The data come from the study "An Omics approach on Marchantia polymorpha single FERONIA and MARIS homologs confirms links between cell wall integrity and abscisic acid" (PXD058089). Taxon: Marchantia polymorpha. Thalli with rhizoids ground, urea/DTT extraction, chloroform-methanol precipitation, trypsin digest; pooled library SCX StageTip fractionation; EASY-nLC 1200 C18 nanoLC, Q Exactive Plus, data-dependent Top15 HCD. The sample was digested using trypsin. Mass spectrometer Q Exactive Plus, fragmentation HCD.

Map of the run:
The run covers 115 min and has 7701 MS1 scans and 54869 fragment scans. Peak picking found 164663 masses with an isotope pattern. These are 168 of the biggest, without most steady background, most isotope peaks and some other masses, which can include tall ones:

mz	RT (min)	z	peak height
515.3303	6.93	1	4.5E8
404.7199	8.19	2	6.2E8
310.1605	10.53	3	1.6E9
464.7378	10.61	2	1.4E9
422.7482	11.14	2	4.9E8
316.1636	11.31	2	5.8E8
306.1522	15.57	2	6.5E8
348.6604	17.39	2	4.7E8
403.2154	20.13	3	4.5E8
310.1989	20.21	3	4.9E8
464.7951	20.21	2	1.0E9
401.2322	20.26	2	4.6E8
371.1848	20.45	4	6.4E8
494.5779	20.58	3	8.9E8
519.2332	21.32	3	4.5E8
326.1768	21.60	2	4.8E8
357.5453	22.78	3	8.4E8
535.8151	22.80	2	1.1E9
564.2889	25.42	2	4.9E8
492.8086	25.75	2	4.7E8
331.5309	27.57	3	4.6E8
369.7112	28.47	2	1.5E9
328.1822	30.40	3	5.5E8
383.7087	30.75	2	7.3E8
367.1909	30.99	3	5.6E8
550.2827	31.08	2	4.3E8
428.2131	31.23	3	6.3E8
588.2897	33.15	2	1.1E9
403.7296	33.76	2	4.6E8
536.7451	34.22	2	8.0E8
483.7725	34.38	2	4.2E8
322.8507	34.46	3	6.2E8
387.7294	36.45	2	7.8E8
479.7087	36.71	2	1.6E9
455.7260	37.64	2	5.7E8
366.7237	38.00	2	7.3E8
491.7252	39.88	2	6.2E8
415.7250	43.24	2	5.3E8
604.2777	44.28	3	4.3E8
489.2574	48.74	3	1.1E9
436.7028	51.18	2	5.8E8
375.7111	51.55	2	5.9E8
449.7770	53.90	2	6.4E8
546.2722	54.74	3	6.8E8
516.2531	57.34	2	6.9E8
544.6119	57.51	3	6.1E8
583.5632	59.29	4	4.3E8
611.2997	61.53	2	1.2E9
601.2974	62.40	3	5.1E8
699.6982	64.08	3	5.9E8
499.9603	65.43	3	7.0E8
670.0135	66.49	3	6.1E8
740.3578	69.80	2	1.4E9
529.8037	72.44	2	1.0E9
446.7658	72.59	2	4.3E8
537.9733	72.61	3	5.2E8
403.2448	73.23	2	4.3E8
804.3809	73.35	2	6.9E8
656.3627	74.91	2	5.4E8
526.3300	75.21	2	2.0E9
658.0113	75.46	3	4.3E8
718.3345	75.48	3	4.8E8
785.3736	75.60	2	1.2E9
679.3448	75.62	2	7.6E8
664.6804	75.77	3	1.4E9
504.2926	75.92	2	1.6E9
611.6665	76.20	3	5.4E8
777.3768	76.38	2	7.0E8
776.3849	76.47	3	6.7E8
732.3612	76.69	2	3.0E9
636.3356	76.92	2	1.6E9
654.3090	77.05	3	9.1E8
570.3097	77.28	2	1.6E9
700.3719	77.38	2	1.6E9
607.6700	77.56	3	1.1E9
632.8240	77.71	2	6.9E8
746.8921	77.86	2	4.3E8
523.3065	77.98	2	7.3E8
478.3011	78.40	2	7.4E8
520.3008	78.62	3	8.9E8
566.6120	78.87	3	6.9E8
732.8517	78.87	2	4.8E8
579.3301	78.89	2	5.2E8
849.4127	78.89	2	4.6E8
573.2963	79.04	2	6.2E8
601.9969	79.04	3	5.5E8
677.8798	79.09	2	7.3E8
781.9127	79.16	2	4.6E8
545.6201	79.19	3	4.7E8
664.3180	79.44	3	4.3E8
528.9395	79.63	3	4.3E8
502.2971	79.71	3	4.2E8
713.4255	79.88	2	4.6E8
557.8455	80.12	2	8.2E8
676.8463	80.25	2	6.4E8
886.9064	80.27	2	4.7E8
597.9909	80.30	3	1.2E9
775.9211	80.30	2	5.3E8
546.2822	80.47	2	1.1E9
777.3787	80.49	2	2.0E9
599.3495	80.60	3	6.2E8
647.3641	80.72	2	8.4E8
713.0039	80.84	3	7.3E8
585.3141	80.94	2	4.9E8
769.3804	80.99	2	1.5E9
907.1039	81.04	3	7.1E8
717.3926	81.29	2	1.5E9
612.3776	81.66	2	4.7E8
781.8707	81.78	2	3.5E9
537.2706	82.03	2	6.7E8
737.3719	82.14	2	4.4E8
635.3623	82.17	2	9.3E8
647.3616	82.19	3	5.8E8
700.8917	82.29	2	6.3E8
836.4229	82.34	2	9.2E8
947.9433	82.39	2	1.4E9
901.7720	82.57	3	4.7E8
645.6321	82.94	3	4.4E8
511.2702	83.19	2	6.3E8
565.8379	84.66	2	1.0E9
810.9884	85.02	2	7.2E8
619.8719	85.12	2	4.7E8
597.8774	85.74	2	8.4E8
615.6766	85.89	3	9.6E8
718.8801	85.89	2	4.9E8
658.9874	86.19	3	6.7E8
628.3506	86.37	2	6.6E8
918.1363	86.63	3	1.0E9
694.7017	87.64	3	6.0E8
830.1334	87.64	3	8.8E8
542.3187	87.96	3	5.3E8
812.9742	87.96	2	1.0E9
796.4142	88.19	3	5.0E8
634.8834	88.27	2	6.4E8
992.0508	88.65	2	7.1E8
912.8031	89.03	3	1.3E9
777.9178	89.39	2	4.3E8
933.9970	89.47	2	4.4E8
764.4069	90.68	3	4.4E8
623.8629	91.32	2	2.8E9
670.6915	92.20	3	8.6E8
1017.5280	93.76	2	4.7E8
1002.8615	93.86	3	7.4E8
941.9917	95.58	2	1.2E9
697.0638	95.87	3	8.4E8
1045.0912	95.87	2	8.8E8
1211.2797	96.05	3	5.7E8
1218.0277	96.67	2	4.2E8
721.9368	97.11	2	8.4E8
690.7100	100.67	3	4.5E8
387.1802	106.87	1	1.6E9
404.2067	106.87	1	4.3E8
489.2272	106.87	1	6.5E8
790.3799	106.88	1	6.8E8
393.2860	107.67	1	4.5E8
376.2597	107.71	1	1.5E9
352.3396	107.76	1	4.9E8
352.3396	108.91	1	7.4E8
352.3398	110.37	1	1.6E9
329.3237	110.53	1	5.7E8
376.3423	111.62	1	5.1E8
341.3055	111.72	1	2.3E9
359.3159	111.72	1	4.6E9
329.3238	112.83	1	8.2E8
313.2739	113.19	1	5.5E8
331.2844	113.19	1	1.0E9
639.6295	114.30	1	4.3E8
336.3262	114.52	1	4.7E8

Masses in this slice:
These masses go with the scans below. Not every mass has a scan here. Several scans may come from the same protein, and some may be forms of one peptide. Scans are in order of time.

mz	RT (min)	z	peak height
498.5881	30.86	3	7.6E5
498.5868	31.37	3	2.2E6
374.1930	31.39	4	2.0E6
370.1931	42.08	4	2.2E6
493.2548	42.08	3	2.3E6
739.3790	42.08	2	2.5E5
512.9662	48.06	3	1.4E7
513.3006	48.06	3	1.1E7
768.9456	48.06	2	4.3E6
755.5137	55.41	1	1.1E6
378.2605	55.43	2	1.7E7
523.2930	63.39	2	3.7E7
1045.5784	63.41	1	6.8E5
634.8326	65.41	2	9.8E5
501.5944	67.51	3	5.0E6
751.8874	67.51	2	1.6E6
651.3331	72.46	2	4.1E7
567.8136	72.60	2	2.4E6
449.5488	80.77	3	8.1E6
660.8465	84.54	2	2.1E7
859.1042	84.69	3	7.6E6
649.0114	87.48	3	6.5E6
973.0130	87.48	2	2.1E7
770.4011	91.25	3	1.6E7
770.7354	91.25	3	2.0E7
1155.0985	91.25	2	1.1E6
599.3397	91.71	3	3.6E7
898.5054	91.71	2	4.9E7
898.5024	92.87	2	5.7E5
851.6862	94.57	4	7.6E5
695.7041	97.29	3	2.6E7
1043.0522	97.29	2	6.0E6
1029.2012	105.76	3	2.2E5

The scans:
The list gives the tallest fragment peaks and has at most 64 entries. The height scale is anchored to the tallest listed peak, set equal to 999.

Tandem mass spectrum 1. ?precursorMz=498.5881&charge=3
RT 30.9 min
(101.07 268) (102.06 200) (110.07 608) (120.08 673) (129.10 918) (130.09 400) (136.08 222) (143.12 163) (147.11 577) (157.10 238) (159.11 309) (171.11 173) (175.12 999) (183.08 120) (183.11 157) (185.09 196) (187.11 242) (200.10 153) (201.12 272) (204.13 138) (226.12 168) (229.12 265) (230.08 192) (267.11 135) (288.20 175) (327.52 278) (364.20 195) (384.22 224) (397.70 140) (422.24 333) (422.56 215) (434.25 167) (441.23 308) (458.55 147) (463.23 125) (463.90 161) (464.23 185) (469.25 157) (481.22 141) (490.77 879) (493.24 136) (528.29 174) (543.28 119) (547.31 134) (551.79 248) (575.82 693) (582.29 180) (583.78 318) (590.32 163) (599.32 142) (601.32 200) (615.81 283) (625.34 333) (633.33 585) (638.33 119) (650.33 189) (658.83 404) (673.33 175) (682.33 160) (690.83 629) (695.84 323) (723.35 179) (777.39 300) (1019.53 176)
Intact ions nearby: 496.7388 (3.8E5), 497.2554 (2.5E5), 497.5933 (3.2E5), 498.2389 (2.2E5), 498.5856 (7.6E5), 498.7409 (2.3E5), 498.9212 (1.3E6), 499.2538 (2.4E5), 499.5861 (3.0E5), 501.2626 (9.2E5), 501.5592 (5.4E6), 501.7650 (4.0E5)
Candidate: IDVM(ox)NKDEVMKR
Posterior probability: 99%
Explained peaks: 175.12 (y1+), 434.25 (y3+), 777.39 (y6+), 1019.53 (y8+), 583.78 (y9++), 633.33 (y10++), 690.83 (y11++), 229.12 (b2+), 481.22 (b8++), 551.79 (y9-CH4SO++), 601.32 (y10-CH4SO++), 658.83 (y11-CH4SO++), 682.33 (y11-NH3++), 201.12 (a2+), 102.06 (imm. E)

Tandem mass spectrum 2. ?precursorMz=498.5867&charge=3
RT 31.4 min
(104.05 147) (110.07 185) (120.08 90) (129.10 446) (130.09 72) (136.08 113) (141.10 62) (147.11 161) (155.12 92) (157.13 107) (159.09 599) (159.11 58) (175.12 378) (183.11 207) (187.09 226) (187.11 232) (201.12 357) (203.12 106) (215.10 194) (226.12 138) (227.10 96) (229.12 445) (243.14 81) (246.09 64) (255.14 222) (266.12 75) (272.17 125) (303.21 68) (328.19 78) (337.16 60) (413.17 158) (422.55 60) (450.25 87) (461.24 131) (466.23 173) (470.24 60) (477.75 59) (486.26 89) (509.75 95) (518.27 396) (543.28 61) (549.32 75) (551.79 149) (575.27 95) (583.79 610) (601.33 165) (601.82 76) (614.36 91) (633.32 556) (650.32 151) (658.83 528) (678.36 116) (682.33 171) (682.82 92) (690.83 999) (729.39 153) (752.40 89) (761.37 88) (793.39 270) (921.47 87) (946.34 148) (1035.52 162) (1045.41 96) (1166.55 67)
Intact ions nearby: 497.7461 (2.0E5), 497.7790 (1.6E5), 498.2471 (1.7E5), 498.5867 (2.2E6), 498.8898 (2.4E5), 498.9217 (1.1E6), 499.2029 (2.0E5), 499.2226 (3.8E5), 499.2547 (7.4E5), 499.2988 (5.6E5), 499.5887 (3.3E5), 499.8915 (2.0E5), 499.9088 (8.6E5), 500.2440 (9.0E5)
The same precursor as scan 1. A modification may sit on another residue here, which would move the fragments between the two sites. Shared peaks include scan 1's b2+, y1+, y9++, y10++ and y11++.
Candidate: IDVMNKDEVM(ox)KR
Posterior probability: 99%
Explained peaks: 175.12 (y1+), 303.21 (y2+), 450.25 (y3+), 549.32 (y4+), 678.36 (y5+), 793.39 (y6+), 921.47 (y7+), 461.24 (y7++), 1035.52 (y8+), 518.27 (y8++), 583.79 (y9++), 633.32 (y10++), 422.55 (y10+++), 690.83 (y11++), 229.12 (b2+), 328.19 (b3+), 614.36 (y5-CH4SO+), 729.39 (y6-CH4SO+), 509.75 (y8-NH3++), 551.79 (y9-CH4SO++), 575.27 (y9-NH3++), 658.83 (y11-CH4SO++), 201.12 (a2+), 187.11 (int DV-CO), 215.10 (int DV), 243.14 (int NK), 246.09 (int MN), 104.05 (imm. M)

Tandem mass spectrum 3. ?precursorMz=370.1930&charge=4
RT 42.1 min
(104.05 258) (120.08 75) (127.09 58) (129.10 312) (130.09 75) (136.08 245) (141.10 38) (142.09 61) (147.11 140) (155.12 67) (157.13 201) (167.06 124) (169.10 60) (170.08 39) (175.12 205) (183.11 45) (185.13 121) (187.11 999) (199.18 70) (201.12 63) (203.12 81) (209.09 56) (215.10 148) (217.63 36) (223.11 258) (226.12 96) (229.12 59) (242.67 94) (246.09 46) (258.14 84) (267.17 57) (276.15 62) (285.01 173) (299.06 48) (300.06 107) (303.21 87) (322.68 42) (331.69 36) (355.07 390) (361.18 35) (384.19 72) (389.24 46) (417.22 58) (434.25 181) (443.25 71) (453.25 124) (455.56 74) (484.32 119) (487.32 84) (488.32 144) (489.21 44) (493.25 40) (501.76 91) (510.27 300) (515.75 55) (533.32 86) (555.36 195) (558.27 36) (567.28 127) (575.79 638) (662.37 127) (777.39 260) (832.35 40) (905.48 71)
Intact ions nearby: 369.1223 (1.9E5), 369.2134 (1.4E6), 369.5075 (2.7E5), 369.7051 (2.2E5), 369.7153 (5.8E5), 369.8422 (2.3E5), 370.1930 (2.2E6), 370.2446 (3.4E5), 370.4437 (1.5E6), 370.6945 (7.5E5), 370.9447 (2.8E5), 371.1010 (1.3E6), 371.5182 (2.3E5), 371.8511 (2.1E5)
Compared with scan 2, this peptide measures about 16.00 Da lighter. Recurring here: scan 2's b2+, y1+ and y2+. Moved by the same mass: scan 2's y3+ to 434.25, y4+ to 533.32, y5+ to 662.37, y6+ to 777.39, y7+ to 905.48.
Candidate: IDVMNKDEVMKR
Posterior probability: 99%
Explained peaks: 175.12 (y1+), 303.21 (y2+), 434.25 (y3+), 217.63 (y3++), 533.32 (y4+), 267.17 (y4++), 662.37 (y5+), 331.69 (y5++), 777.39 (y6+), 905.48 (y7+), 453.25 (y7++), 510.27 (y8++), 575.79 (y9++), 384.19 (y9+++), 417.22 (y10+++), 455.56 (y11+++), 229.12 (b2+), 322.68 (y5-H2O++), 501.76 (y8-NH3++), 567.28 (y9-NH3++), 201.12 (a2+), 489.21 (int MNKD), 104.05 (imm. M)

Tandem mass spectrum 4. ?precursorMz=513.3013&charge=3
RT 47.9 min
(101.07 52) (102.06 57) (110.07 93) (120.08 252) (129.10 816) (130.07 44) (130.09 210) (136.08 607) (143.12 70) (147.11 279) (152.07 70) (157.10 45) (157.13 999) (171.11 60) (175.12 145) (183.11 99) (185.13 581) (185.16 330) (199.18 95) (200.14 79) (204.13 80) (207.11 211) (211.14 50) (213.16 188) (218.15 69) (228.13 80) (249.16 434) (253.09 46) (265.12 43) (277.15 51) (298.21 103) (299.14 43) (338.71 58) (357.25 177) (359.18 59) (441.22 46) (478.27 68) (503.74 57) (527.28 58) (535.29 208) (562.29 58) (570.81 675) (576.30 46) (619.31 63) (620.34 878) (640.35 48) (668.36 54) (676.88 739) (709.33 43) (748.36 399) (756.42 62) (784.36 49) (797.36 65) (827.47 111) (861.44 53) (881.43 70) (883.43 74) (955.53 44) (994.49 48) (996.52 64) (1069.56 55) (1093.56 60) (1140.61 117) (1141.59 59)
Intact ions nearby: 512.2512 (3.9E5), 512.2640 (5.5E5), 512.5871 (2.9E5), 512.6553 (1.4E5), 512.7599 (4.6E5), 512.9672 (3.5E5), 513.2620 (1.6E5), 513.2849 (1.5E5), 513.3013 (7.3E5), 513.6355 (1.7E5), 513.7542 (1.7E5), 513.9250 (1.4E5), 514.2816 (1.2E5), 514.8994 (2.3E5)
Candidate: ALIVANQANREPLK as its M+1 isotope
Posterior probability: 99%
Explained peaks: 147.11 (y1+), 357.25 (y3+), 827.47 (y7+), 955.53 (y8+), 478.27 (y8++), 1069.56 (y9+), 535.29 (y9++), 1140.61 (y10+), 570.81 (y10++), 620.34 (y11++), 676.88 (y12++), 185.13 (b2+), 298.21 (b3+), 129.10 (y1-H2O+), 130.09 (y1-NH3+), 562.29 (y10-NH3++), 668.36 (y12-NH3++), 157.13 (a2+), 143.12 (int VA-CO), 171.11 (int VA), 185.16 (int IV-CO), 211.14 (int PL), 213.16 (int IV), 101.07 (imm. Q), 102.06 (imm. E)

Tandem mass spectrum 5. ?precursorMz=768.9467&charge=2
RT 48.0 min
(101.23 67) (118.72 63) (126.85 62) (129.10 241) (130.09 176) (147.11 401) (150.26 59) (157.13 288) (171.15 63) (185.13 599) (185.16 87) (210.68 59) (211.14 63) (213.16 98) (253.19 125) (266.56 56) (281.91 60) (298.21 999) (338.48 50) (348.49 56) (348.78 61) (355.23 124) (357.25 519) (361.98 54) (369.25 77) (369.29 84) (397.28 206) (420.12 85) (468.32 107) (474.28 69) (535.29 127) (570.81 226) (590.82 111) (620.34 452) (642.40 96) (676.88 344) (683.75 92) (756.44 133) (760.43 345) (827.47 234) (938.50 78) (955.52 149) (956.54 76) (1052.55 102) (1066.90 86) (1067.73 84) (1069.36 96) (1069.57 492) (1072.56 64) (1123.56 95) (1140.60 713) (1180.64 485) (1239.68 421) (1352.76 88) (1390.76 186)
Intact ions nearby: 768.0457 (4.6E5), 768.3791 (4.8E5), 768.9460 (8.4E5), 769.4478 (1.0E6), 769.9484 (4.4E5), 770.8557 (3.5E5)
Candidate: ALIVANQANREPLK
Posterior probability: 99%
Explained peaks: 147.11 (y1+), 357.25 (y3+), 642.40 (y5+), 756.44 (y6+), 827.47 (y7+), 955.52 (y8+), 1069.57 (y9+), 535.29 (y9++), 1140.60 (y10+), 570.81 (y10++), 1239.68 (y11+), 620.34 (y11++), 1352.76 (y12+), 676.88 (y12++), 185.13 (b2+), 298.21 (b3+), 397.28 (b4+), 468.32 (b5+), 1180.64 (b11+), 590.82 (b11++), 1390.76 (b13+), 129.10 (y1-H2O+), 130.09 (y1-NH3+), 938.50 (y8-NH3+), 1052.55 (y9-NH3+), 157.13 (a2+), 760.43 (prec-NH3++), 185.16 (int IV-CO), 211.14 (int PL), 213.16 (int IV)

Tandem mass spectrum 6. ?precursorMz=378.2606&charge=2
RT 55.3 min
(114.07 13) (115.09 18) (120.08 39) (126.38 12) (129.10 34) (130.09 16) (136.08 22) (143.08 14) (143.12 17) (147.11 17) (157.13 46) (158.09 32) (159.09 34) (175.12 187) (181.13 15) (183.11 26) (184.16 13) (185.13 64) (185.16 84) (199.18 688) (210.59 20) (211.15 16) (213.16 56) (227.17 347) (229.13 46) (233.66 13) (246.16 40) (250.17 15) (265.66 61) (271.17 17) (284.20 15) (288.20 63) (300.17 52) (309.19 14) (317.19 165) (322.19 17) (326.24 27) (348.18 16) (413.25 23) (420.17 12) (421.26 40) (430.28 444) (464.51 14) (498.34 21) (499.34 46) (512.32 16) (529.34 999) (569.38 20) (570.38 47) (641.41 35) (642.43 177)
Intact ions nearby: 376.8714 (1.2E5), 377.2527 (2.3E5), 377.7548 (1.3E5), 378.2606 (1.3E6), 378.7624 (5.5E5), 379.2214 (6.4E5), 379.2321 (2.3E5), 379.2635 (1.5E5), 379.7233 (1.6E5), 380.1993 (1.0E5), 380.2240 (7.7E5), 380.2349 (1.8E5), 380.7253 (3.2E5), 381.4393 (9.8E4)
Candidate: LLVLAAR
Posterior probability: 98%
Explained peaks: 175.12 (y1+), 246.16 (y2+), 317.19 (y3+), 430.28 (y4+), 529.34 (y5+), 642.43 (y6+), 227.17 (b2+), 326.24 (b3+), 158.09 (y1-NH3+), 229.13 (y2-NH3+), 300.17 (y3-NH3+), 413.25 (y4-NH3+), 512.32 (y5-NH3+), 199.18 (a2+), 115.09 (int AA-CO), 143.08 (int AA), 157.13 (int LA-CO), 185.13 (int LA), 185.16 (int LV-CO), 213.16 (int LV), 284.20 (int VLA)

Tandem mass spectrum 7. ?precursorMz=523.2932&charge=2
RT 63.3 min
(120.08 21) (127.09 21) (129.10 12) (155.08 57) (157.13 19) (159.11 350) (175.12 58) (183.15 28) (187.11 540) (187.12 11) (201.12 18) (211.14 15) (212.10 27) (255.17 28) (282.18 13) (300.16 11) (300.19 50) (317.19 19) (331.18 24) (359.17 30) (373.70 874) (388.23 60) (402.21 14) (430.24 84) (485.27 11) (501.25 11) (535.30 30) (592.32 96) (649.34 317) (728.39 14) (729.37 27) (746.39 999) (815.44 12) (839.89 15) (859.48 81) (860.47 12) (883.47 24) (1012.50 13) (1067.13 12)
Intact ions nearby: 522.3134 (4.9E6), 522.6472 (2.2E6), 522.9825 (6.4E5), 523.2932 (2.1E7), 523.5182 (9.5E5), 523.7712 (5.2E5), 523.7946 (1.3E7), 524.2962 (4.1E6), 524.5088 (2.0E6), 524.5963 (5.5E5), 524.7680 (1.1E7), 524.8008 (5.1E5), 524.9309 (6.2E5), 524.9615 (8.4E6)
Candidate: SVLPGGFAAAR
Posterior probability: 99%
Explained peaks: 175.12 (y1+), 317.19 (y3+), 388.23 (y4+), 535.30 (y5+), 592.32 (y6+), 649.34 (y7+), 746.39 (y8+), 373.70 (y8++), 859.48 (y9+), 430.24 (y9++), 187.11 (b2+), 300.19 (b3+), 729.37 (y8-NH3+), 282.18 (b3-H2O+), 159.11 (a2+), 127.09 (int PG-CO), 155.08 (int PG), 183.15 (int LP-CO), 211.14 (int LP), 212.10 (int PGG), 359.17 (int PGGF), 120.08 (imm. F)

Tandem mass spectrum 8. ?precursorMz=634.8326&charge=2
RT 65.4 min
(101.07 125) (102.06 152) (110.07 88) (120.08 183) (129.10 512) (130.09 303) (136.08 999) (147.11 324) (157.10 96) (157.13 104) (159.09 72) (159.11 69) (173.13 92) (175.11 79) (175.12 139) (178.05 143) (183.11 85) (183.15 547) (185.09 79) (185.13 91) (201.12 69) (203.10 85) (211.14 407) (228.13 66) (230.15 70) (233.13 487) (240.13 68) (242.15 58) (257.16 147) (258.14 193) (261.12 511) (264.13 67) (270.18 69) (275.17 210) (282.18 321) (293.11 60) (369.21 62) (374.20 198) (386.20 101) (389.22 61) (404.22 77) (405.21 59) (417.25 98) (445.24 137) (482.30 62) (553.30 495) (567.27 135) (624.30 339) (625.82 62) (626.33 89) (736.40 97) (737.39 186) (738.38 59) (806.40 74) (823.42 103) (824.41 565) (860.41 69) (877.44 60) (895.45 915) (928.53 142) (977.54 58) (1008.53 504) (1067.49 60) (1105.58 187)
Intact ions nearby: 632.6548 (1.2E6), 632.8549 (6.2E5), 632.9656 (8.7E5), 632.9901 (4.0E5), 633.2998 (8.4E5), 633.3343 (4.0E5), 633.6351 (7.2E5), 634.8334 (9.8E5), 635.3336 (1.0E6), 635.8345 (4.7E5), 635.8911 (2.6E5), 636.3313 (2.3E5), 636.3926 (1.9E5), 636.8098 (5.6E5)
Candidate: YPLASLGYEQK
Posterior probability: 99%
Explained peaks: 147.11 (y1+), 275.17 (y2+), 404.22 (y3+), 567.27 (y4+), 624.30 (y5+), 824.41 (y7+), 895.45 (y8+), 1008.53 (y9+), 1105.58 (y10+), 553.30 (y10++), 261.12 (b2+), 374.20 (b3+), 445.24 (b4+), 129.10 (y1-H2O+), 130.09 (y1-NH3+), 257.16 (y2-H2O+), 258.14 (y2-NH3+), 386.20 (y3-H2O+), 806.40 (y7-H2O+), 877.44 (y8-H2O+), 233.13 (a2+), 417.25 (a4+), 625.82 (prec-H2O++), 157.13 (int LA-CO), 173.13 (int SL-CO), 183.11 (int SL-H2O), 183.15 (int PL-CO), 185.13 (int LA), 201.12 (int SL), 211.14 (int PL), 282.18 (int PLA), 293.11 (int YE), 369.21 (int PLAS), 482.30 (int PLASL), 101.07 (imm. Q), 102.06 (imm. E), 136.08 (imm. Y)

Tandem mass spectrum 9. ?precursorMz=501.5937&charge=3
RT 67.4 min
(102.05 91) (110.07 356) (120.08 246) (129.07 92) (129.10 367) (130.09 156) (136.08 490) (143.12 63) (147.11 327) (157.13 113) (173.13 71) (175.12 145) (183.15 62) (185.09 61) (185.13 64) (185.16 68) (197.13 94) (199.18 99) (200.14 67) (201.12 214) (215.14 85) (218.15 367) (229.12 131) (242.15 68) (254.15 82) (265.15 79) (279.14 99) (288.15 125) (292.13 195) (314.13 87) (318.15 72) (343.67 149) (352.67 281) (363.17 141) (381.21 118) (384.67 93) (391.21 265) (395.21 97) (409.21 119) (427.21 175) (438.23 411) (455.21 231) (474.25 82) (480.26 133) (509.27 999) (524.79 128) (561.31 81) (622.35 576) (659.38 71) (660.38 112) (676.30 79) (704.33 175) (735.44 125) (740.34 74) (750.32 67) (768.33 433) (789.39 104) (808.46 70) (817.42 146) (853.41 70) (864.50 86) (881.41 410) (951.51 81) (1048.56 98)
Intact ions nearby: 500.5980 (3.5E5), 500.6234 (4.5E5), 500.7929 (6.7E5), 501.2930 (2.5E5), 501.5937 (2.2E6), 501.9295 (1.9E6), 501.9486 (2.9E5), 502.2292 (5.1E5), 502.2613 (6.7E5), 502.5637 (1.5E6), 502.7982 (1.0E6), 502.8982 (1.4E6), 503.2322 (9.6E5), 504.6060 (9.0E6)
Candidate: M(ox)GLHPSEIIAGYAK
Posterior probability: 99%
Explained peaks: 147.11 (y1+), 218.15 (y2+), 381.21 (y3+), 438.23 (y4+), 509.27 (y5+), 622.35 (y6+), 735.44 (y7+), 951.51 (y9+), 1048.56 (y10+), 524.79 (y10++), 318.15 (b3+), 455.21 (b4+), 768.33 (b7+), 384.67 (b7++), 881.41 (b8+), 129.10 (y1-H2O+), 130.09 (y1-NH3+), 200.14 (y2-H2O+), 201.12 (y2-NH3+), 254.15 (b3-CH4SO+), 391.21 (b4-CH4SO+), 704.33 (b7-CH4SO+), 750.32 (b7-H2O+), 817.42 (b8-CH4SO+), 427.21 (a4+), 740.34 (a7+), 853.41 (a8+), 480.26 (prec-CH4SO+++), 129.07 (int AG), 157.13 (int IA-CO), 185.09 (int PS), 185.13 (int IA), 242.15 (int IAG), 292.13 (int AGY), 314.13 (int PSE), 363.17 (int AGYA), 102.05 (imm. E), 110.07 (imm. H), 136.08 (imm. Y)

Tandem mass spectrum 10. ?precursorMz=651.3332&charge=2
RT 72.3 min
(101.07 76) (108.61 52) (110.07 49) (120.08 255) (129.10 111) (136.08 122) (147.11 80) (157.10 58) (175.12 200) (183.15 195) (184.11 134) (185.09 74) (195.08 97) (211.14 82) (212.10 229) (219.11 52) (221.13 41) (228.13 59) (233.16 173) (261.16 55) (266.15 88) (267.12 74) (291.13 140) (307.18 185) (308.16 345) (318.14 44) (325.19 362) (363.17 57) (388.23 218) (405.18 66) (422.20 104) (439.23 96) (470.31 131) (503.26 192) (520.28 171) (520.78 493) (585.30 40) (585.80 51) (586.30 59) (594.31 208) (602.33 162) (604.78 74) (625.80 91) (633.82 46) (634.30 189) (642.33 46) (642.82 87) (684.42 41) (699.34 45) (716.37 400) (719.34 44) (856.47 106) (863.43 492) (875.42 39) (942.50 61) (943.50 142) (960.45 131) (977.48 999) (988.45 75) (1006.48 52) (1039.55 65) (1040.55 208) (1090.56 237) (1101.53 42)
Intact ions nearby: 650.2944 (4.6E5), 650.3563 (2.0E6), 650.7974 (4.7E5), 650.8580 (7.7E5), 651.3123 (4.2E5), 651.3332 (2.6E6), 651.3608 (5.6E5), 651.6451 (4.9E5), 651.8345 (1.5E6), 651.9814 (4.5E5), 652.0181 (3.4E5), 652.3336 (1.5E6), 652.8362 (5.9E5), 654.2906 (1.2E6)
Candidate: NPLNFNVDNVR
Posterior probability: 99%
Explained peaks: 175.12 (y1+), 388.23 (y3+), 503.26 (y4+), 602.33 (y5+), 716.37 (y6+), 863.43 (y7+), 977.48 (y8+), 1090.56 (y9+), 594.31 (y10++), 212.10 (b2+), 325.19 (b3+), 439.23 (b4+), 586.30 (b5+), 585.30 (y5-NH3+), 699.34 (y6-NH3+), 960.45 (y8-NH3+), 585.80 (y10-NH3++), 195.08 (b2-NH3+), 307.18 (b3-H2O+), 308.16 (b3-NH3+), 422.20 (b4-NH3+), 184.11 (a2+), 642.33 (prec-H2O++), 642.82 (prec-NH3++), 183.15 (int PL-CO), 211.14 (int PL), 228.13 (int LN), 120.08 (imm. F)

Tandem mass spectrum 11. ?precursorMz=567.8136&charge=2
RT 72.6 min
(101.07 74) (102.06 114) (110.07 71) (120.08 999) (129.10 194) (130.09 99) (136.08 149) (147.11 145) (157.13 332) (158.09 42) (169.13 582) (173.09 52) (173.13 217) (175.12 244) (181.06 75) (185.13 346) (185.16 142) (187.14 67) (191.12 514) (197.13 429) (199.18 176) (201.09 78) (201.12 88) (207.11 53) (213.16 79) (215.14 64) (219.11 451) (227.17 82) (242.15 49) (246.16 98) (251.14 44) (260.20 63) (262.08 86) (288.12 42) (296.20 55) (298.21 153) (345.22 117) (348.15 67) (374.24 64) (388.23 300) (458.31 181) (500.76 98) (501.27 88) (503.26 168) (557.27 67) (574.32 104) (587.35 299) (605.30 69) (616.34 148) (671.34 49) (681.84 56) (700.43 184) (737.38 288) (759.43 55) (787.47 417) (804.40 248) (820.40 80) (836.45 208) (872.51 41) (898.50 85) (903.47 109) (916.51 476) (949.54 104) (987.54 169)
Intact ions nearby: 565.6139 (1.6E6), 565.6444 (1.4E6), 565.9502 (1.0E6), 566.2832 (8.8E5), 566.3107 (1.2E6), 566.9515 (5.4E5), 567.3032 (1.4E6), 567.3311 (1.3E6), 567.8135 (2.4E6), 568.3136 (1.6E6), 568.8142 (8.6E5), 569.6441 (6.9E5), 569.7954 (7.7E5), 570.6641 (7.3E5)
Candidate: FAESLEIVAR
Posterior probability: 99%
Explained peaks: 175.12 (y1+), 246.16 (y2+), 345.22 (y3+), 458.31 (y4+), 587.35 (y5+), 700.43 (y6+), 787.47 (y7+), 916.51 (y8+), 987.54 (y9+), 219.11 (b2+), 348.15 (b3+), 158.09 (y1-NH3+), 898.50 (y8-H2O+), 191.12 (a2+), 288.12 (int AES), 102.06 (imm. E), 120.08 (imm. F)

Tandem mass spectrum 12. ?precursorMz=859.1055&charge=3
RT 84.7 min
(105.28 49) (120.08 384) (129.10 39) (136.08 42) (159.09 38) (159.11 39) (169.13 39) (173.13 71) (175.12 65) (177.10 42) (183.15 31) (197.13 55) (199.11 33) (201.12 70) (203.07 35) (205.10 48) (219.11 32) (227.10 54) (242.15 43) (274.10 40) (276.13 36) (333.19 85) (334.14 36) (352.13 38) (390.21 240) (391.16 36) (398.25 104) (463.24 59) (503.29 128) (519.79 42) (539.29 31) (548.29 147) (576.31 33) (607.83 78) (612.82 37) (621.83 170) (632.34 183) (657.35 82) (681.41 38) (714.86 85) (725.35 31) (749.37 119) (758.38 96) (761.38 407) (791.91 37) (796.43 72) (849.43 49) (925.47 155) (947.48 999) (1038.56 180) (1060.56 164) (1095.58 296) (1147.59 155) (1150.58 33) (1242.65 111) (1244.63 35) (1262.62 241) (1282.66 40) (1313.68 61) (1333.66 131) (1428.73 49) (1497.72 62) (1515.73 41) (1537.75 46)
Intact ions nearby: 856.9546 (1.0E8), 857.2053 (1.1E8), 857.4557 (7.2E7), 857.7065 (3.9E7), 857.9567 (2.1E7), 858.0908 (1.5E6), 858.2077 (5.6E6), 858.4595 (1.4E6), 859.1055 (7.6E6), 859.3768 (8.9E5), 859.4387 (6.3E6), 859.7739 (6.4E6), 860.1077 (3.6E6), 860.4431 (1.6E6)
Candidate: LQRPSVDELGFADSISVEEIGGTR
Posterior probability: 99%
Explained peaks: 175.12 (y1+), 333.19 (y3+), 390.21 (y4+), 503.29 (y5+), 632.34 (y6+), 761.38 (y7+), 947.48 (y9+), 1060.56 (y10+), 1147.59 (y11+), 1262.62 (y12+), 1333.66 (y13+), 1537.75 (y15+), 242.15 (b2+), 398.25 (b3+), 796.43 (b7+), 925.47 (b8+), 463.24 (b8++), 1038.56 (b9+), 519.79 (b9++), 1095.58 (b10+), 548.29 (b10++), 1242.65 (b11+), 621.83 (b11++), 1313.68 (b12+), 657.35 (b12++), 714.86 (b13++), 1515.73 (b14+), 758.38 (b14++), 539.29 (b10-H2O++), 612.82 (b11-H2O++), 1497.72 (b14-H2O+), 749.37 (b14-H2O++), 849.43 (b16-H2O++), 173.13 (int SI-CO), 177.10 (int GF-CO), 201.12 (int SI), 203.07 (int DS), 205.10 (int GF), 219.11 (int FA), 276.13 (int GFA), 334.14 (int FAD), 391.16 (int GFAD), 120.08 (imm. F)

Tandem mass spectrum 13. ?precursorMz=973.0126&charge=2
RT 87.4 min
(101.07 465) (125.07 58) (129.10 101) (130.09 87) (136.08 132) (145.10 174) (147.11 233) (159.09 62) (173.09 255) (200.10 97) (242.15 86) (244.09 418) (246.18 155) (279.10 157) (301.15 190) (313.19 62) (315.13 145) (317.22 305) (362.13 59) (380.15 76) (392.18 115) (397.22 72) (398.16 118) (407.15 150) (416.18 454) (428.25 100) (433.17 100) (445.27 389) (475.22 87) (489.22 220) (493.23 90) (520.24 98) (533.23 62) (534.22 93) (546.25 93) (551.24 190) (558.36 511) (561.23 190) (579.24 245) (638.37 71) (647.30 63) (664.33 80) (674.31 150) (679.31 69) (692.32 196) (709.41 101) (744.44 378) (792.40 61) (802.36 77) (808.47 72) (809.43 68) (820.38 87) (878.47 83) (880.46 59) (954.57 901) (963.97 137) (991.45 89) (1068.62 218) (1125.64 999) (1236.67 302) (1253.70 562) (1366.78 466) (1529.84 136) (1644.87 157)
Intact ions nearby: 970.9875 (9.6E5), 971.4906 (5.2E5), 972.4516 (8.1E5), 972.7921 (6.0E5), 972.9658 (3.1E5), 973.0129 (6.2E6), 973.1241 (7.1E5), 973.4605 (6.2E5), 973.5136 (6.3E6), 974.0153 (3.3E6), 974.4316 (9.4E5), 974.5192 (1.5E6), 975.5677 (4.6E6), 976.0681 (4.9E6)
Candidate: TAQDYLQGNPLWLQAVK
Posterior probability: 99%
Explained peaks: 147.11 (y1+), 246.18 (y2+), 317.22 (y3+), 445.27 (y4+), 558.36 (y5+), 744.44 (y6+), 954.57 (y8+), 1068.62 (y9+), 1125.64 (y10+), 1253.70 (y11+), 1366.78 (y12+), 1529.84 (y13+), 1644.87 (y14+), 173.09 (b2+), 301.15 (b3+), 416.18 (b4+), 579.24 (b5+), 692.32 (b6+), 820.38 (b7+), 991.45 (b9+), 129.10 (y1-H2O+), 130.09 (y1-NH3+), 428.25 (y4-NH3+), 1236.67 (y11-NH3+), 398.16 (b4-H2O+), 561.23 (b5-H2O+), 674.31 (b6-H2O+), 145.10 (a2+), 551.24 (a5+), 200.10 (int AQ), 242.15 (int LQ), 244.09 (int QD), 279.10 (int DY), 313.19 (int LQA), 315.13 (int AQD), 392.18 (int DYL), 397.22 (int PLW), 407.15 (int QDY), 520.24 (int QDYL), 638.37 (int PLWLQ), 101.07 (imm. Q), 136.08 (imm. Y), 159.09 (imm. W)

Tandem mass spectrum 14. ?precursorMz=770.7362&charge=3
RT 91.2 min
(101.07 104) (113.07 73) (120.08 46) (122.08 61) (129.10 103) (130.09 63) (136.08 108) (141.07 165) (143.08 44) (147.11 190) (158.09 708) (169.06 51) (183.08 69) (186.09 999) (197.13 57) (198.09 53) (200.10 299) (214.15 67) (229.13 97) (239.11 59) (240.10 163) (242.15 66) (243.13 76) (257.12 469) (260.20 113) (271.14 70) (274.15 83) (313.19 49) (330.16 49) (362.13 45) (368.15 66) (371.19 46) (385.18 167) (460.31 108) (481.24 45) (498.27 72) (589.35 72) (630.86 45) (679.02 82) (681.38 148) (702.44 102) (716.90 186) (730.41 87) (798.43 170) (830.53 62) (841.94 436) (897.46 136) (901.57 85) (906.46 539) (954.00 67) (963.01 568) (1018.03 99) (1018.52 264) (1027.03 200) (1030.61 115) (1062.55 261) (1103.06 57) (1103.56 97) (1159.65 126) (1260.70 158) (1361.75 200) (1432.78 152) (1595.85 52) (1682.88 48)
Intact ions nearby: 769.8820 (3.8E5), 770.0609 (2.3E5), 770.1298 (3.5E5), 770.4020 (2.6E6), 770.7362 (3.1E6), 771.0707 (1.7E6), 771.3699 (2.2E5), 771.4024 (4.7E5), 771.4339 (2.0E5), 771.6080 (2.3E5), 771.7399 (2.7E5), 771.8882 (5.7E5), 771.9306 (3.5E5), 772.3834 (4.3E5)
Candidate: NAAQLESYATTEEAKIESLIK as its M+1 isotope
Posterior probability: 99%
Explained peaks: 147.11 (y1+), 260.20 (y2+), 460.31 (y4+), 589.35 (y5+), 702.44 (y6+), 830.53 (y7+), 901.57 (y8+), 1030.61 (y9+), 1159.65 (y10+), 1260.70 (y11+), 630.86 (y11++), 1361.75 (y12+), 681.38 (y12++), 1432.78 (y13+), 716.90 (y13++), 1595.85 (y14+), 798.43 (y14++), 1682.88 (y15+), 841.94 (y15++), 906.46 (y16++), 963.01 (y17++), 1027.03 (y18++), 1062.55 (y19++), 186.09 (b2+), 257.12 (b3+), 385.18 (b4+), 498.27 (b5+), 129.10 (y1-H2O+), 130.09 (y1-NH3+), 897.46 (y16-H2O++), 954.00 (y17-H2O++), 1018.03 (y18-H2O++), 1018.52 (y18-NH3++), 169.06 (b2-NH3+), 239.11 (b3-H2O+), 240.10 (b3-NH3+), 368.15 (b4-NH3+), 481.24 (b5-NH3+), 158.09 (a2+), 229.13 (a3+), 143.08 (int AA), 200.10 (int AQ), 214.15 (int QL-CO), 242.15 (int QL), 243.13 (int LE), 271.14 (int AAQ), 313.19 (int AQL), 330.16 (int LES), 371.19 (int QLE), 101.07 (imm. Q), 136.08 (imm. Y)

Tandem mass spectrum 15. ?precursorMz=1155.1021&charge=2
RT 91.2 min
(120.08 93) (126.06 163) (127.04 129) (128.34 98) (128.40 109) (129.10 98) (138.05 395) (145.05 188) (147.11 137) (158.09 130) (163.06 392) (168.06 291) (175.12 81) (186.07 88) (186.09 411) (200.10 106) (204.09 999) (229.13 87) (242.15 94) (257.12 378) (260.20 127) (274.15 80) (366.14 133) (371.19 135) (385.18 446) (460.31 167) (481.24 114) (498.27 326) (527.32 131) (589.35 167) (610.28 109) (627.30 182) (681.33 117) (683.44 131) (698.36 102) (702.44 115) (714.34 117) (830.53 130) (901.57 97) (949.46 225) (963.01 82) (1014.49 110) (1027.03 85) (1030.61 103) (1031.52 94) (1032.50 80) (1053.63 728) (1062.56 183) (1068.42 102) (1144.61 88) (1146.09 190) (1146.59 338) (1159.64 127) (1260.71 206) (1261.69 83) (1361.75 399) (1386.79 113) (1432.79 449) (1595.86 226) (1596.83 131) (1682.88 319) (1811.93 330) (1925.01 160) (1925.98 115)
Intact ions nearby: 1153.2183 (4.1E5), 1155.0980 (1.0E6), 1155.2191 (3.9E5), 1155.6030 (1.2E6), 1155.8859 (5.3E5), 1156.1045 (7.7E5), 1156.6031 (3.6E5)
Candidate: NAAQLESYATTEEAKIESLIK
Posterior probability: 99%
Explained peaks: 147.11 (y1+), 260.20 (y2+), 460.31 (y4+), 589.35 (y5+), 702.44 (y6+), 830.53 (y7+), 901.57 (y8+), 1030.61 (y9+), 1159.64 (y10+), 1260.71 (y11+), 1361.75 (y12+), 1432.79 (y13+), 1595.86 (y14+), 1682.88 (y15+), 1811.93 (y16+), 1925.01 (y17+), 963.01 (y17++), 1027.03 (y18++), 1062.56 (y19++), 186.09 (b2+), 257.12 (b3+), 385.18 (b4+), 498.27 (b5+), 627.30 (b6+), 714.34 (b7+), 129.10 (y1-H2O+), 481.24 (b5-NH3+), 610.28 (b6-NH3+), 158.09 (a2+), 229.13 (a3+), 1146.09 (prec-H2O++), 1146.59 (prec-NH3++), 200.10 (int AQ), 242.15 (int QL), 371.19 (int QLE)

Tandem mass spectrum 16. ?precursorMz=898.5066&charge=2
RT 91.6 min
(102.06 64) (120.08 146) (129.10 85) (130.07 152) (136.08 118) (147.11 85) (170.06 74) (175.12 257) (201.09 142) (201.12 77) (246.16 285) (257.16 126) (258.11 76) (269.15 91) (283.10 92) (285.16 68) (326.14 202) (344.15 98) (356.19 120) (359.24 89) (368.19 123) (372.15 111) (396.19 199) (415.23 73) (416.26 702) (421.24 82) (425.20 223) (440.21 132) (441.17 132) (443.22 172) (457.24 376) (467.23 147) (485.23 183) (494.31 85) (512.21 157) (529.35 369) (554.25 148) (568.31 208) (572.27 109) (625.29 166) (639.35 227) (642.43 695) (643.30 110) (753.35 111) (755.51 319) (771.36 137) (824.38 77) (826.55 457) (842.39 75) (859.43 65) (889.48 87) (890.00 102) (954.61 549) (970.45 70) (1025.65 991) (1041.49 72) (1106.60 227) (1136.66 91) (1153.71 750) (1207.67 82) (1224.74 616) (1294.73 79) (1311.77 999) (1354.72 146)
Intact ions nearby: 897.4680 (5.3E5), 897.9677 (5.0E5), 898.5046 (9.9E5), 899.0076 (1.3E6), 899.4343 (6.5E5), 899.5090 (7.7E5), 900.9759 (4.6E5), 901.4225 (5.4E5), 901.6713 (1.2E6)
Candidate: AEGGGLSAQAQAILLGIAR
Posterior probability: 99%
Explained peaks: 175.12 (y1+), 246.16 (y2+), 359.24 (y3+), 416.26 (y4+), 529.35 (y5+), 642.43 (y6+), 755.51 (y7+), 826.55 (y8+), 954.61 (y9+), 1025.65 (y10+), 1153.71 (y11+), 1224.74 (y12+), 1311.77 (y13+), 201.09 (b2+), 258.11 (b3+), 372.15 (b5+), 485.23 (b6+), 572.27 (b7+), 643.30 (b8+), 771.36 (b9+), 842.39 (b10+), 970.45 (b11+), 1041.49 (b12+), 467.23 (b6-H2O+), 554.25 (b7-H2O+), 625.29 (b8-H2O+), 753.35 (b9-H2O+), 824.38 (b10-H2O+), 457.24 (a6+), 890.00 (prec-NH3++), 201.12 (int LS), 285.16 (int GGGL), 102.06 (imm. E)

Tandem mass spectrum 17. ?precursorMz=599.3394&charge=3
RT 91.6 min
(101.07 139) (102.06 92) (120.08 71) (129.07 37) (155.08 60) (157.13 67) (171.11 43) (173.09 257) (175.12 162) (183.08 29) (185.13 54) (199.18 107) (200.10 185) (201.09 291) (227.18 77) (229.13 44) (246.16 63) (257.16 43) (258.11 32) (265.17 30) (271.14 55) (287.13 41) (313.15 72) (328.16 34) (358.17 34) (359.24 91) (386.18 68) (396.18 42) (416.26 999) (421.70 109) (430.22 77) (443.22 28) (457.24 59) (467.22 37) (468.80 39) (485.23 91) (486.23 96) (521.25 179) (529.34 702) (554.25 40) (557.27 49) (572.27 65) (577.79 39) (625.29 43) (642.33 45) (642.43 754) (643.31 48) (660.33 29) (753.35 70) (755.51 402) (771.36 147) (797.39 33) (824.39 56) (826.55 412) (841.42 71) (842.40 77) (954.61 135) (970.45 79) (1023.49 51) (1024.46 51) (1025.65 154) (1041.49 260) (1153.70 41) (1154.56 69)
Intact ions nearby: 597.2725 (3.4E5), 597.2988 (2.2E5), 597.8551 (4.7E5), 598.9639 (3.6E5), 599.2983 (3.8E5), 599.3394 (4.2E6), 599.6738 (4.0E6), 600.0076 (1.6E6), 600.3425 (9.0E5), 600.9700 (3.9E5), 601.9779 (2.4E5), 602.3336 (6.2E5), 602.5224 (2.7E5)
The same neutral mass as scan 16, in a different charge state and at about the same time. Recurring here: scan 16's y4+, y5+, y6+, y7+, y8+, y9+, y10+ and y11+.
Candidate: AEGGGLSAQAQAILLGIAR
Posterior probability: 99%
Explained peaks: 175.12 (y1+), 246.16 (y2+), 359.24 (y3+), 416.26 (y4+), 529.34 (y5+), 265.17 (y5++), 642.43 (y6+), 755.51 (y7+), 826.55 (y8+), 954.61 (y9+), 1025.65 (y10+), 1153.70 (y11+), 201.09 (b2+), 258.11 (b3+), 485.23 (b6+), 572.27 (b7+), 643.31 (b8+), 771.36 (b9+), 842.40 (b10+), 970.45 (b11+), 1041.49 (b12+), 229.13 (y2-NH3+), 183.08 (b2-H2O+), 467.22 (b6-H2O+), 554.25 (b7-H2O+), 625.29 (b8-H2O+), 753.35 (b9-H2O+), 824.39 (b10-H2O+), 1023.49 (b12-H2O+), 1024.46 (b12-NH3+), 173.09 (a2+), 457.24 (a6+), 157.13 (int AI-CO), 171.11 (int GL), 185.13 (int AI), 199.18 (int IL-CO), 200.10 (int AQ), 227.18 (int IL), 271.14 (int AQA), 287.13 (int SAQ), 328.16 (int QAQ), 358.17 (int SAQA), 101.07 (imm. Q), 102.06 (imm. E)

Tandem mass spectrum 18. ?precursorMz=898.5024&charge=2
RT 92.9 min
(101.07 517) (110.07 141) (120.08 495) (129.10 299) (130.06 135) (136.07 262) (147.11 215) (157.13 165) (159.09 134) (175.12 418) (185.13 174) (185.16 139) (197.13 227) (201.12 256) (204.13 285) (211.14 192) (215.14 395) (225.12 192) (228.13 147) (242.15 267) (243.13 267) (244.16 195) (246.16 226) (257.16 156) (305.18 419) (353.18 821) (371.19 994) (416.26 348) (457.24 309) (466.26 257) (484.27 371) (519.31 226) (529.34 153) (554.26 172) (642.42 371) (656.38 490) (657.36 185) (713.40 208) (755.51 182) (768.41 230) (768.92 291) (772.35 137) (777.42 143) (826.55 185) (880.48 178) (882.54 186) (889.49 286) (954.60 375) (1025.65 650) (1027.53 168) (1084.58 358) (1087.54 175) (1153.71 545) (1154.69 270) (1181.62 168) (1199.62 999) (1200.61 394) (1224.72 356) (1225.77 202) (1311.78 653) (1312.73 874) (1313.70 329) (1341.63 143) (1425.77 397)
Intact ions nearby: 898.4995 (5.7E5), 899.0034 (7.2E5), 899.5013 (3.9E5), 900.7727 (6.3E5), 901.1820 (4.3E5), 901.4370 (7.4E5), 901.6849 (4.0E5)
Same neutral mass as scan 17, in a different charge state. Recurring here: that scan's y4+, y5+, y6+, y7+, y8+, y9+, y10+ and y11+.
Candidate: AEGGGLSAQAQAILLGIAR
Posterior probability: 99%
Explained peaks: 175.12 (y1+), 246.16 (y2+), 416.26 (y4+), 529.34 (y5+), 642.42 (y6+), 755.51 (y7+), 826.55 (y8+), 954.60 (y9+), 1025.65 (y10+), 1153.71 (y11+), 1224.72 (y12+), 1311.78 (y13+), 554.26 (b7-H2O+), 889.49 (prec-H2O++), 228.13 (int GGL), 242.15 (int GIA), 101.07 (imm. Q)
Likely also present: ELQLLDSDLLHTITGK [z=2] - 147.11 (y1+), 204.13 (y2+), 243.13 (b2+), 305.18 (y3+), 371.19 (b3+), 484.27 (b4+), 519.31 (y5+), 882.54 (y8+), 1027.53 (b9+), 1199.62 (y11+)

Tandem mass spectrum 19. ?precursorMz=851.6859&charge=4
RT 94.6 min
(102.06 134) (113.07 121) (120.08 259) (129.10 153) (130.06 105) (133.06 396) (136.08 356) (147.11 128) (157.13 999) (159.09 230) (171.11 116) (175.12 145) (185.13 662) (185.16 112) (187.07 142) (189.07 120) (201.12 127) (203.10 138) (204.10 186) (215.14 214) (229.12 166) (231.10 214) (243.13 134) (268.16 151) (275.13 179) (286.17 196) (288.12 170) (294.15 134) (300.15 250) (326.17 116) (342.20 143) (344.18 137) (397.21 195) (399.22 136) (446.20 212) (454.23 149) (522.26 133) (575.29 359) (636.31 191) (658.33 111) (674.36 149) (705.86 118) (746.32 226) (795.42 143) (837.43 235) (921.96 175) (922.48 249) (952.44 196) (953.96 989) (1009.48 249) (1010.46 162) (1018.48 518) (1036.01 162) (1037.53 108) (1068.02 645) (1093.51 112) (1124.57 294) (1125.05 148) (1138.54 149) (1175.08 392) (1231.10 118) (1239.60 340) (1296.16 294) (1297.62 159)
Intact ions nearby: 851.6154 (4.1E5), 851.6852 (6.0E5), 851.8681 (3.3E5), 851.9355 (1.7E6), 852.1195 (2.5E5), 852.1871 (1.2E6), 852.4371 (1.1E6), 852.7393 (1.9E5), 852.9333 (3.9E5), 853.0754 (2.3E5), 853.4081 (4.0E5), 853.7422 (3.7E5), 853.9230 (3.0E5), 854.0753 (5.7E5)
Candidate: ALTEGLEVLETLVEPNTEKIDVMNKDEVM(ox)K
Posterior probability: 90%
Explained peaks: 147.11 (y1+), 294.15 (y2+), 522.26 (y4+), 1010.46 (y8+), 953.96 (y16++), 636.31 (y16+++), 1018.48 (y17++), 1068.02 (y18++), 1175.08 (y20++), 1239.60 (y21++), 185.13 (b2+), 286.17 (b3+), 1037.53 (b28+++), 129.10 (y1-H2O+), 921.96 (y16-CH4SO++), 1009.48 (y17-H2O++), 1231.10 (y21-NH3++), 268.16 (b3-H2O+), 397.21 (b4-H2O+), 454.23 (b5-H2O+), 795.42 (b8-H2O+), 157.13 (a2+), 171.11 (int GL), 187.07 (int EG), 201.12 (int EV-CO), 203.10 (int TE-CO), 215.14 (int LT), 229.12 (int EV), 231.10 (int TE), 243.13 (int LE), 288.12 (int TEG), 300.15 (int EGL), 326.17 (int VEP), 342.20 (int LEV), 344.18 (int LTE), 399.22 (int GLEV), 102.06 (imm. E)

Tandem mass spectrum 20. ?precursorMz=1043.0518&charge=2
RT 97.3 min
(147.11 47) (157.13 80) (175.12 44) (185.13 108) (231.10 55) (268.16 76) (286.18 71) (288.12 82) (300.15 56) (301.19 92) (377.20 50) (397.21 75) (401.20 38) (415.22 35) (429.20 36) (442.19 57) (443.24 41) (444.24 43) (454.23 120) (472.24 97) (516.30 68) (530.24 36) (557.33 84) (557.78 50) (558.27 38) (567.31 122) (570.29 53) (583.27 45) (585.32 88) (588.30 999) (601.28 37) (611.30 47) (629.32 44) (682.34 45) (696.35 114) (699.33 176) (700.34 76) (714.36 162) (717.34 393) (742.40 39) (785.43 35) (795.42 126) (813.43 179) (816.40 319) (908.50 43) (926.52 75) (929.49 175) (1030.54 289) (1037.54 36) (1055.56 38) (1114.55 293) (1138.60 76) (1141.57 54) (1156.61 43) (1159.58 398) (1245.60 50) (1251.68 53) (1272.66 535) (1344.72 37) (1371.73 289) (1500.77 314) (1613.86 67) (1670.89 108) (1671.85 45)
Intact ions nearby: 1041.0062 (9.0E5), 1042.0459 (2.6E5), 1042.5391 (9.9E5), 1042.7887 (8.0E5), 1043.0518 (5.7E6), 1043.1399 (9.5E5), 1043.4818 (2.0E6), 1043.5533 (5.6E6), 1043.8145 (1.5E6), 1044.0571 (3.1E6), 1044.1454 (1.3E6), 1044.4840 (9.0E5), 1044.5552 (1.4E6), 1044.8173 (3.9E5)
Relative to scan 19, the neutral mass is about 1318.63 Da lighter. The peaks in common include scan 19's b2+, b3+ and y1+.
Candidate: ALTEGLEVLETLVEPNTEK
Posterior probability: 99%
Explained peaks: 147.11 (y1+), 377.20 (y3+), 588.30 (y5+), 717.34 (y6+), 816.40 (y7+), 929.49 (y8+), 1030.54 (y9+), 1159.58 (y10+), 1272.66 (y11+), 1371.73 (y12+), 1500.77 (y13+), 1613.86 (y14+), 1670.89 (y15+), 185.13 (b2+), 286.18 (b3+), 415.22 (b4+), 472.24 (b5+), 585.32 (b6+), 714.36 (b7+), 813.43 (b8+), 926.52 (b9+), 1055.56 (b10+), 1156.61 (b11+), 570.29 (y5-H2O+), 699.33 (y6-H2O+), 1141.57 (y10-H2O+), 268.16 (b3-H2O+), 397.21 (b4-H2O+), 454.23 (b5-H2O+), 567.31 (b6-H2O+), 696.35 (b7-H2O+), 795.42 (b8-H2O+), 908.50 (b9-H2O+), 1138.60 (b11-H2O+), 1251.68 (b12-H2O+), 157.13 (a2+), 444.24 (a5+), 557.33 (a6+), 785.43 (a8+), 231.10 (int TE), 288.12 (int TEG), 300.15 (int EGL), 401.20 (int LTEG), 429.20 (int EGLE), 442.19 (int EPNT)

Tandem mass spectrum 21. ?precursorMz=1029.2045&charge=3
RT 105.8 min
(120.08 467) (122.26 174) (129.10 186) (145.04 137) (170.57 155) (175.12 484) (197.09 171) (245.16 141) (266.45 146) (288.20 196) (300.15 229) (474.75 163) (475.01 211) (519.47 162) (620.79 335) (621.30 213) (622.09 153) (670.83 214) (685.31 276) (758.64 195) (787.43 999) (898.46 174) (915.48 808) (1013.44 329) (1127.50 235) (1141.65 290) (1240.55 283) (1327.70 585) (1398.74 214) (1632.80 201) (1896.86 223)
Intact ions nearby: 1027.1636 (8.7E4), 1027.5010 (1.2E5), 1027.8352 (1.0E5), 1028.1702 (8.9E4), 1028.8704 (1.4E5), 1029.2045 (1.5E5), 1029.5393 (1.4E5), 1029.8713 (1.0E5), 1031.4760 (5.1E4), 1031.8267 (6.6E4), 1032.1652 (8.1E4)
Candidate: AQQEEVGDGVNLVISFAGELLQGAEELIR as its M+1 isotope
Posterior probability: 90%
Explained peaks: 175.12 (y1+), 288.20 (y2+), 787.43 (y7+), 915.48 (y8+), 1141.65 (y10+), 1327.70 (y12+), 1398.74 (y13+), 685.31 (b6+), 1013.44 (b10+), 1127.50 (b11+), 1240.55 (b12+), 898.46 (y8-NH3+), 300.15 (int GEL), 120.08 (imm. F)

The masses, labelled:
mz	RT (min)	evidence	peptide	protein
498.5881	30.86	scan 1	IDVM(ox)NKDEVMKR	CCT-theta (A0A176WA26)
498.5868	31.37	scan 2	IDVMNKDEVM(ox)KR	CCT-theta (A0A176WA26)
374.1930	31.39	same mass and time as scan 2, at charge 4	IDVMNKDEVM(ox)KR	CCT-theta (A0A176WA26)
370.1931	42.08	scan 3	IDVMNKDEVMKR	CCT-theta (A0A176WA26)
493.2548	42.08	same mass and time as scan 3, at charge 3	IDVMNKDEVMKR	CCT-theta (A0A176WA26)
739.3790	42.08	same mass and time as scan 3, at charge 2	IDVMNKDEVMKR	CCT-theta (A0A176WA26)
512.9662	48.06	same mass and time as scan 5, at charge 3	ALIVANQANREPLK	Small ribosomal subunit protein uS9c (A0A176VLC2)
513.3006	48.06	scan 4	ALIVANQANREPLK as its M+1 isotope	Small ribosomal subunit protein uS9c (A0A176VLC2)
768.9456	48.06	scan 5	ALIVANQANREPLK	Small ribosomal subunit protein uS9c (A0A176VLC2)
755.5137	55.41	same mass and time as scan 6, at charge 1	LLVLAAR	CCT-theta (A0A176WA26)
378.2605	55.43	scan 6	LLVLAAR	CCT-theta (A0A176WA26)
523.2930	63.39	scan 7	SVLPGGFAAAR	Small ribosomal subunit protein uS9c (A0A176VLC2)
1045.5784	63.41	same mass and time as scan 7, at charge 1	SVLPGGFAAAR	Small ribosomal subunit protein uS9c (A0A176VLC2)
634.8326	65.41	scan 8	YPLASLGYEQK	Small ribosomal subunit protein uS9c (A0A176VLC2)
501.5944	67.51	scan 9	M(ox)GLHPSEIIAGYAK	CCT-theta (A0A176WA26)
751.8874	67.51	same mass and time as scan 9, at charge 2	M(ox)GLHPSEIIAGYAK	CCT-theta (A0A176WA26)
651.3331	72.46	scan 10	NPLNFNVDNVR	CCT-theta (A0A176WA26)
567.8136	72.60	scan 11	FAESLEIVAR	CCT-theta (A0A176WA26)
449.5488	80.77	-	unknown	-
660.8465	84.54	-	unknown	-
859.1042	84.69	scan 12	LQRPSVDELGFADSISVEEIGGTR	CCT-theta (A0A176WA26)
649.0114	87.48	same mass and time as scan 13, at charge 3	TAQDYLQGNPLWLQAVK	Small ribosomal subunit protein uS9c (A0A176VLC2)
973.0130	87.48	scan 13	TAQDYLQGNPLWLQAVK	Small ribosomal subunit protein uS9c (A0A176VLC2)
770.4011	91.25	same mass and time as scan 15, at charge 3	NAAQLESYATTEEAKIESLIK	CCT-theta (A0A176WA26)
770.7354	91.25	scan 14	NAAQLESYATTEEAKIESLIK as its M+1 isotope	CCT-theta (A0A176WA26)
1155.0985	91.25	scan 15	NAAQLESYATTEEAKIESLIK	CCT-theta (A0A176WA26)
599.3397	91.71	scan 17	AEGGGLSAQAQAILLGIAR	Small ribosomal subunit protein uS9c (A0A176VLC2)
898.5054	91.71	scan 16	AEGGGLSAQAQAILLGIAR	Small ribosomal subunit protein uS9c (A0A176VLC2)
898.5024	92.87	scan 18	AEGGGLSAQAQAILLGIAR	Small ribosomal subunit protein uS9c (A0A176VLC2)
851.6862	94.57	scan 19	ALTEGLEVLETLVEPNTEKIDVMNKDEVM(ox)K	CCT-theta (A0A176WA26)
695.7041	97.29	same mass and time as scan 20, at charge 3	ALTEGLEVLETLVEPNTEK	CCT-theta (A0A176WA26)
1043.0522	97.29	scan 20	ALTEGLEVLETLVEPNTEK	CCT-theta (A0A176WA26)
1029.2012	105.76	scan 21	AQQEEVGDGVNLVISFAGELLQGAEELIR as its M+1 isotope	CCT-theta (A0A176WA26)

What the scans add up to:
- Scans 1, 2, 3, 6, 9, 10, 11, 12, 14, 15, 19, 20 and 21: 10 peptides of CCT-theta (AXG93_3893s1050, A0A176WA26). These scans cover residues 179-259, 290-300, 358-378, 433-456 and 538-547 of its 636 residues.
- Scans 4, 5, 7, 8, 13, 16, 17 and 18: 5 peptides of Small ribosomal subunit protein uS9c (AXG93_4012s1340, A0A176VLC2). These scans cover residues 89-99, 128-155 and 162-194 of its 225 residues.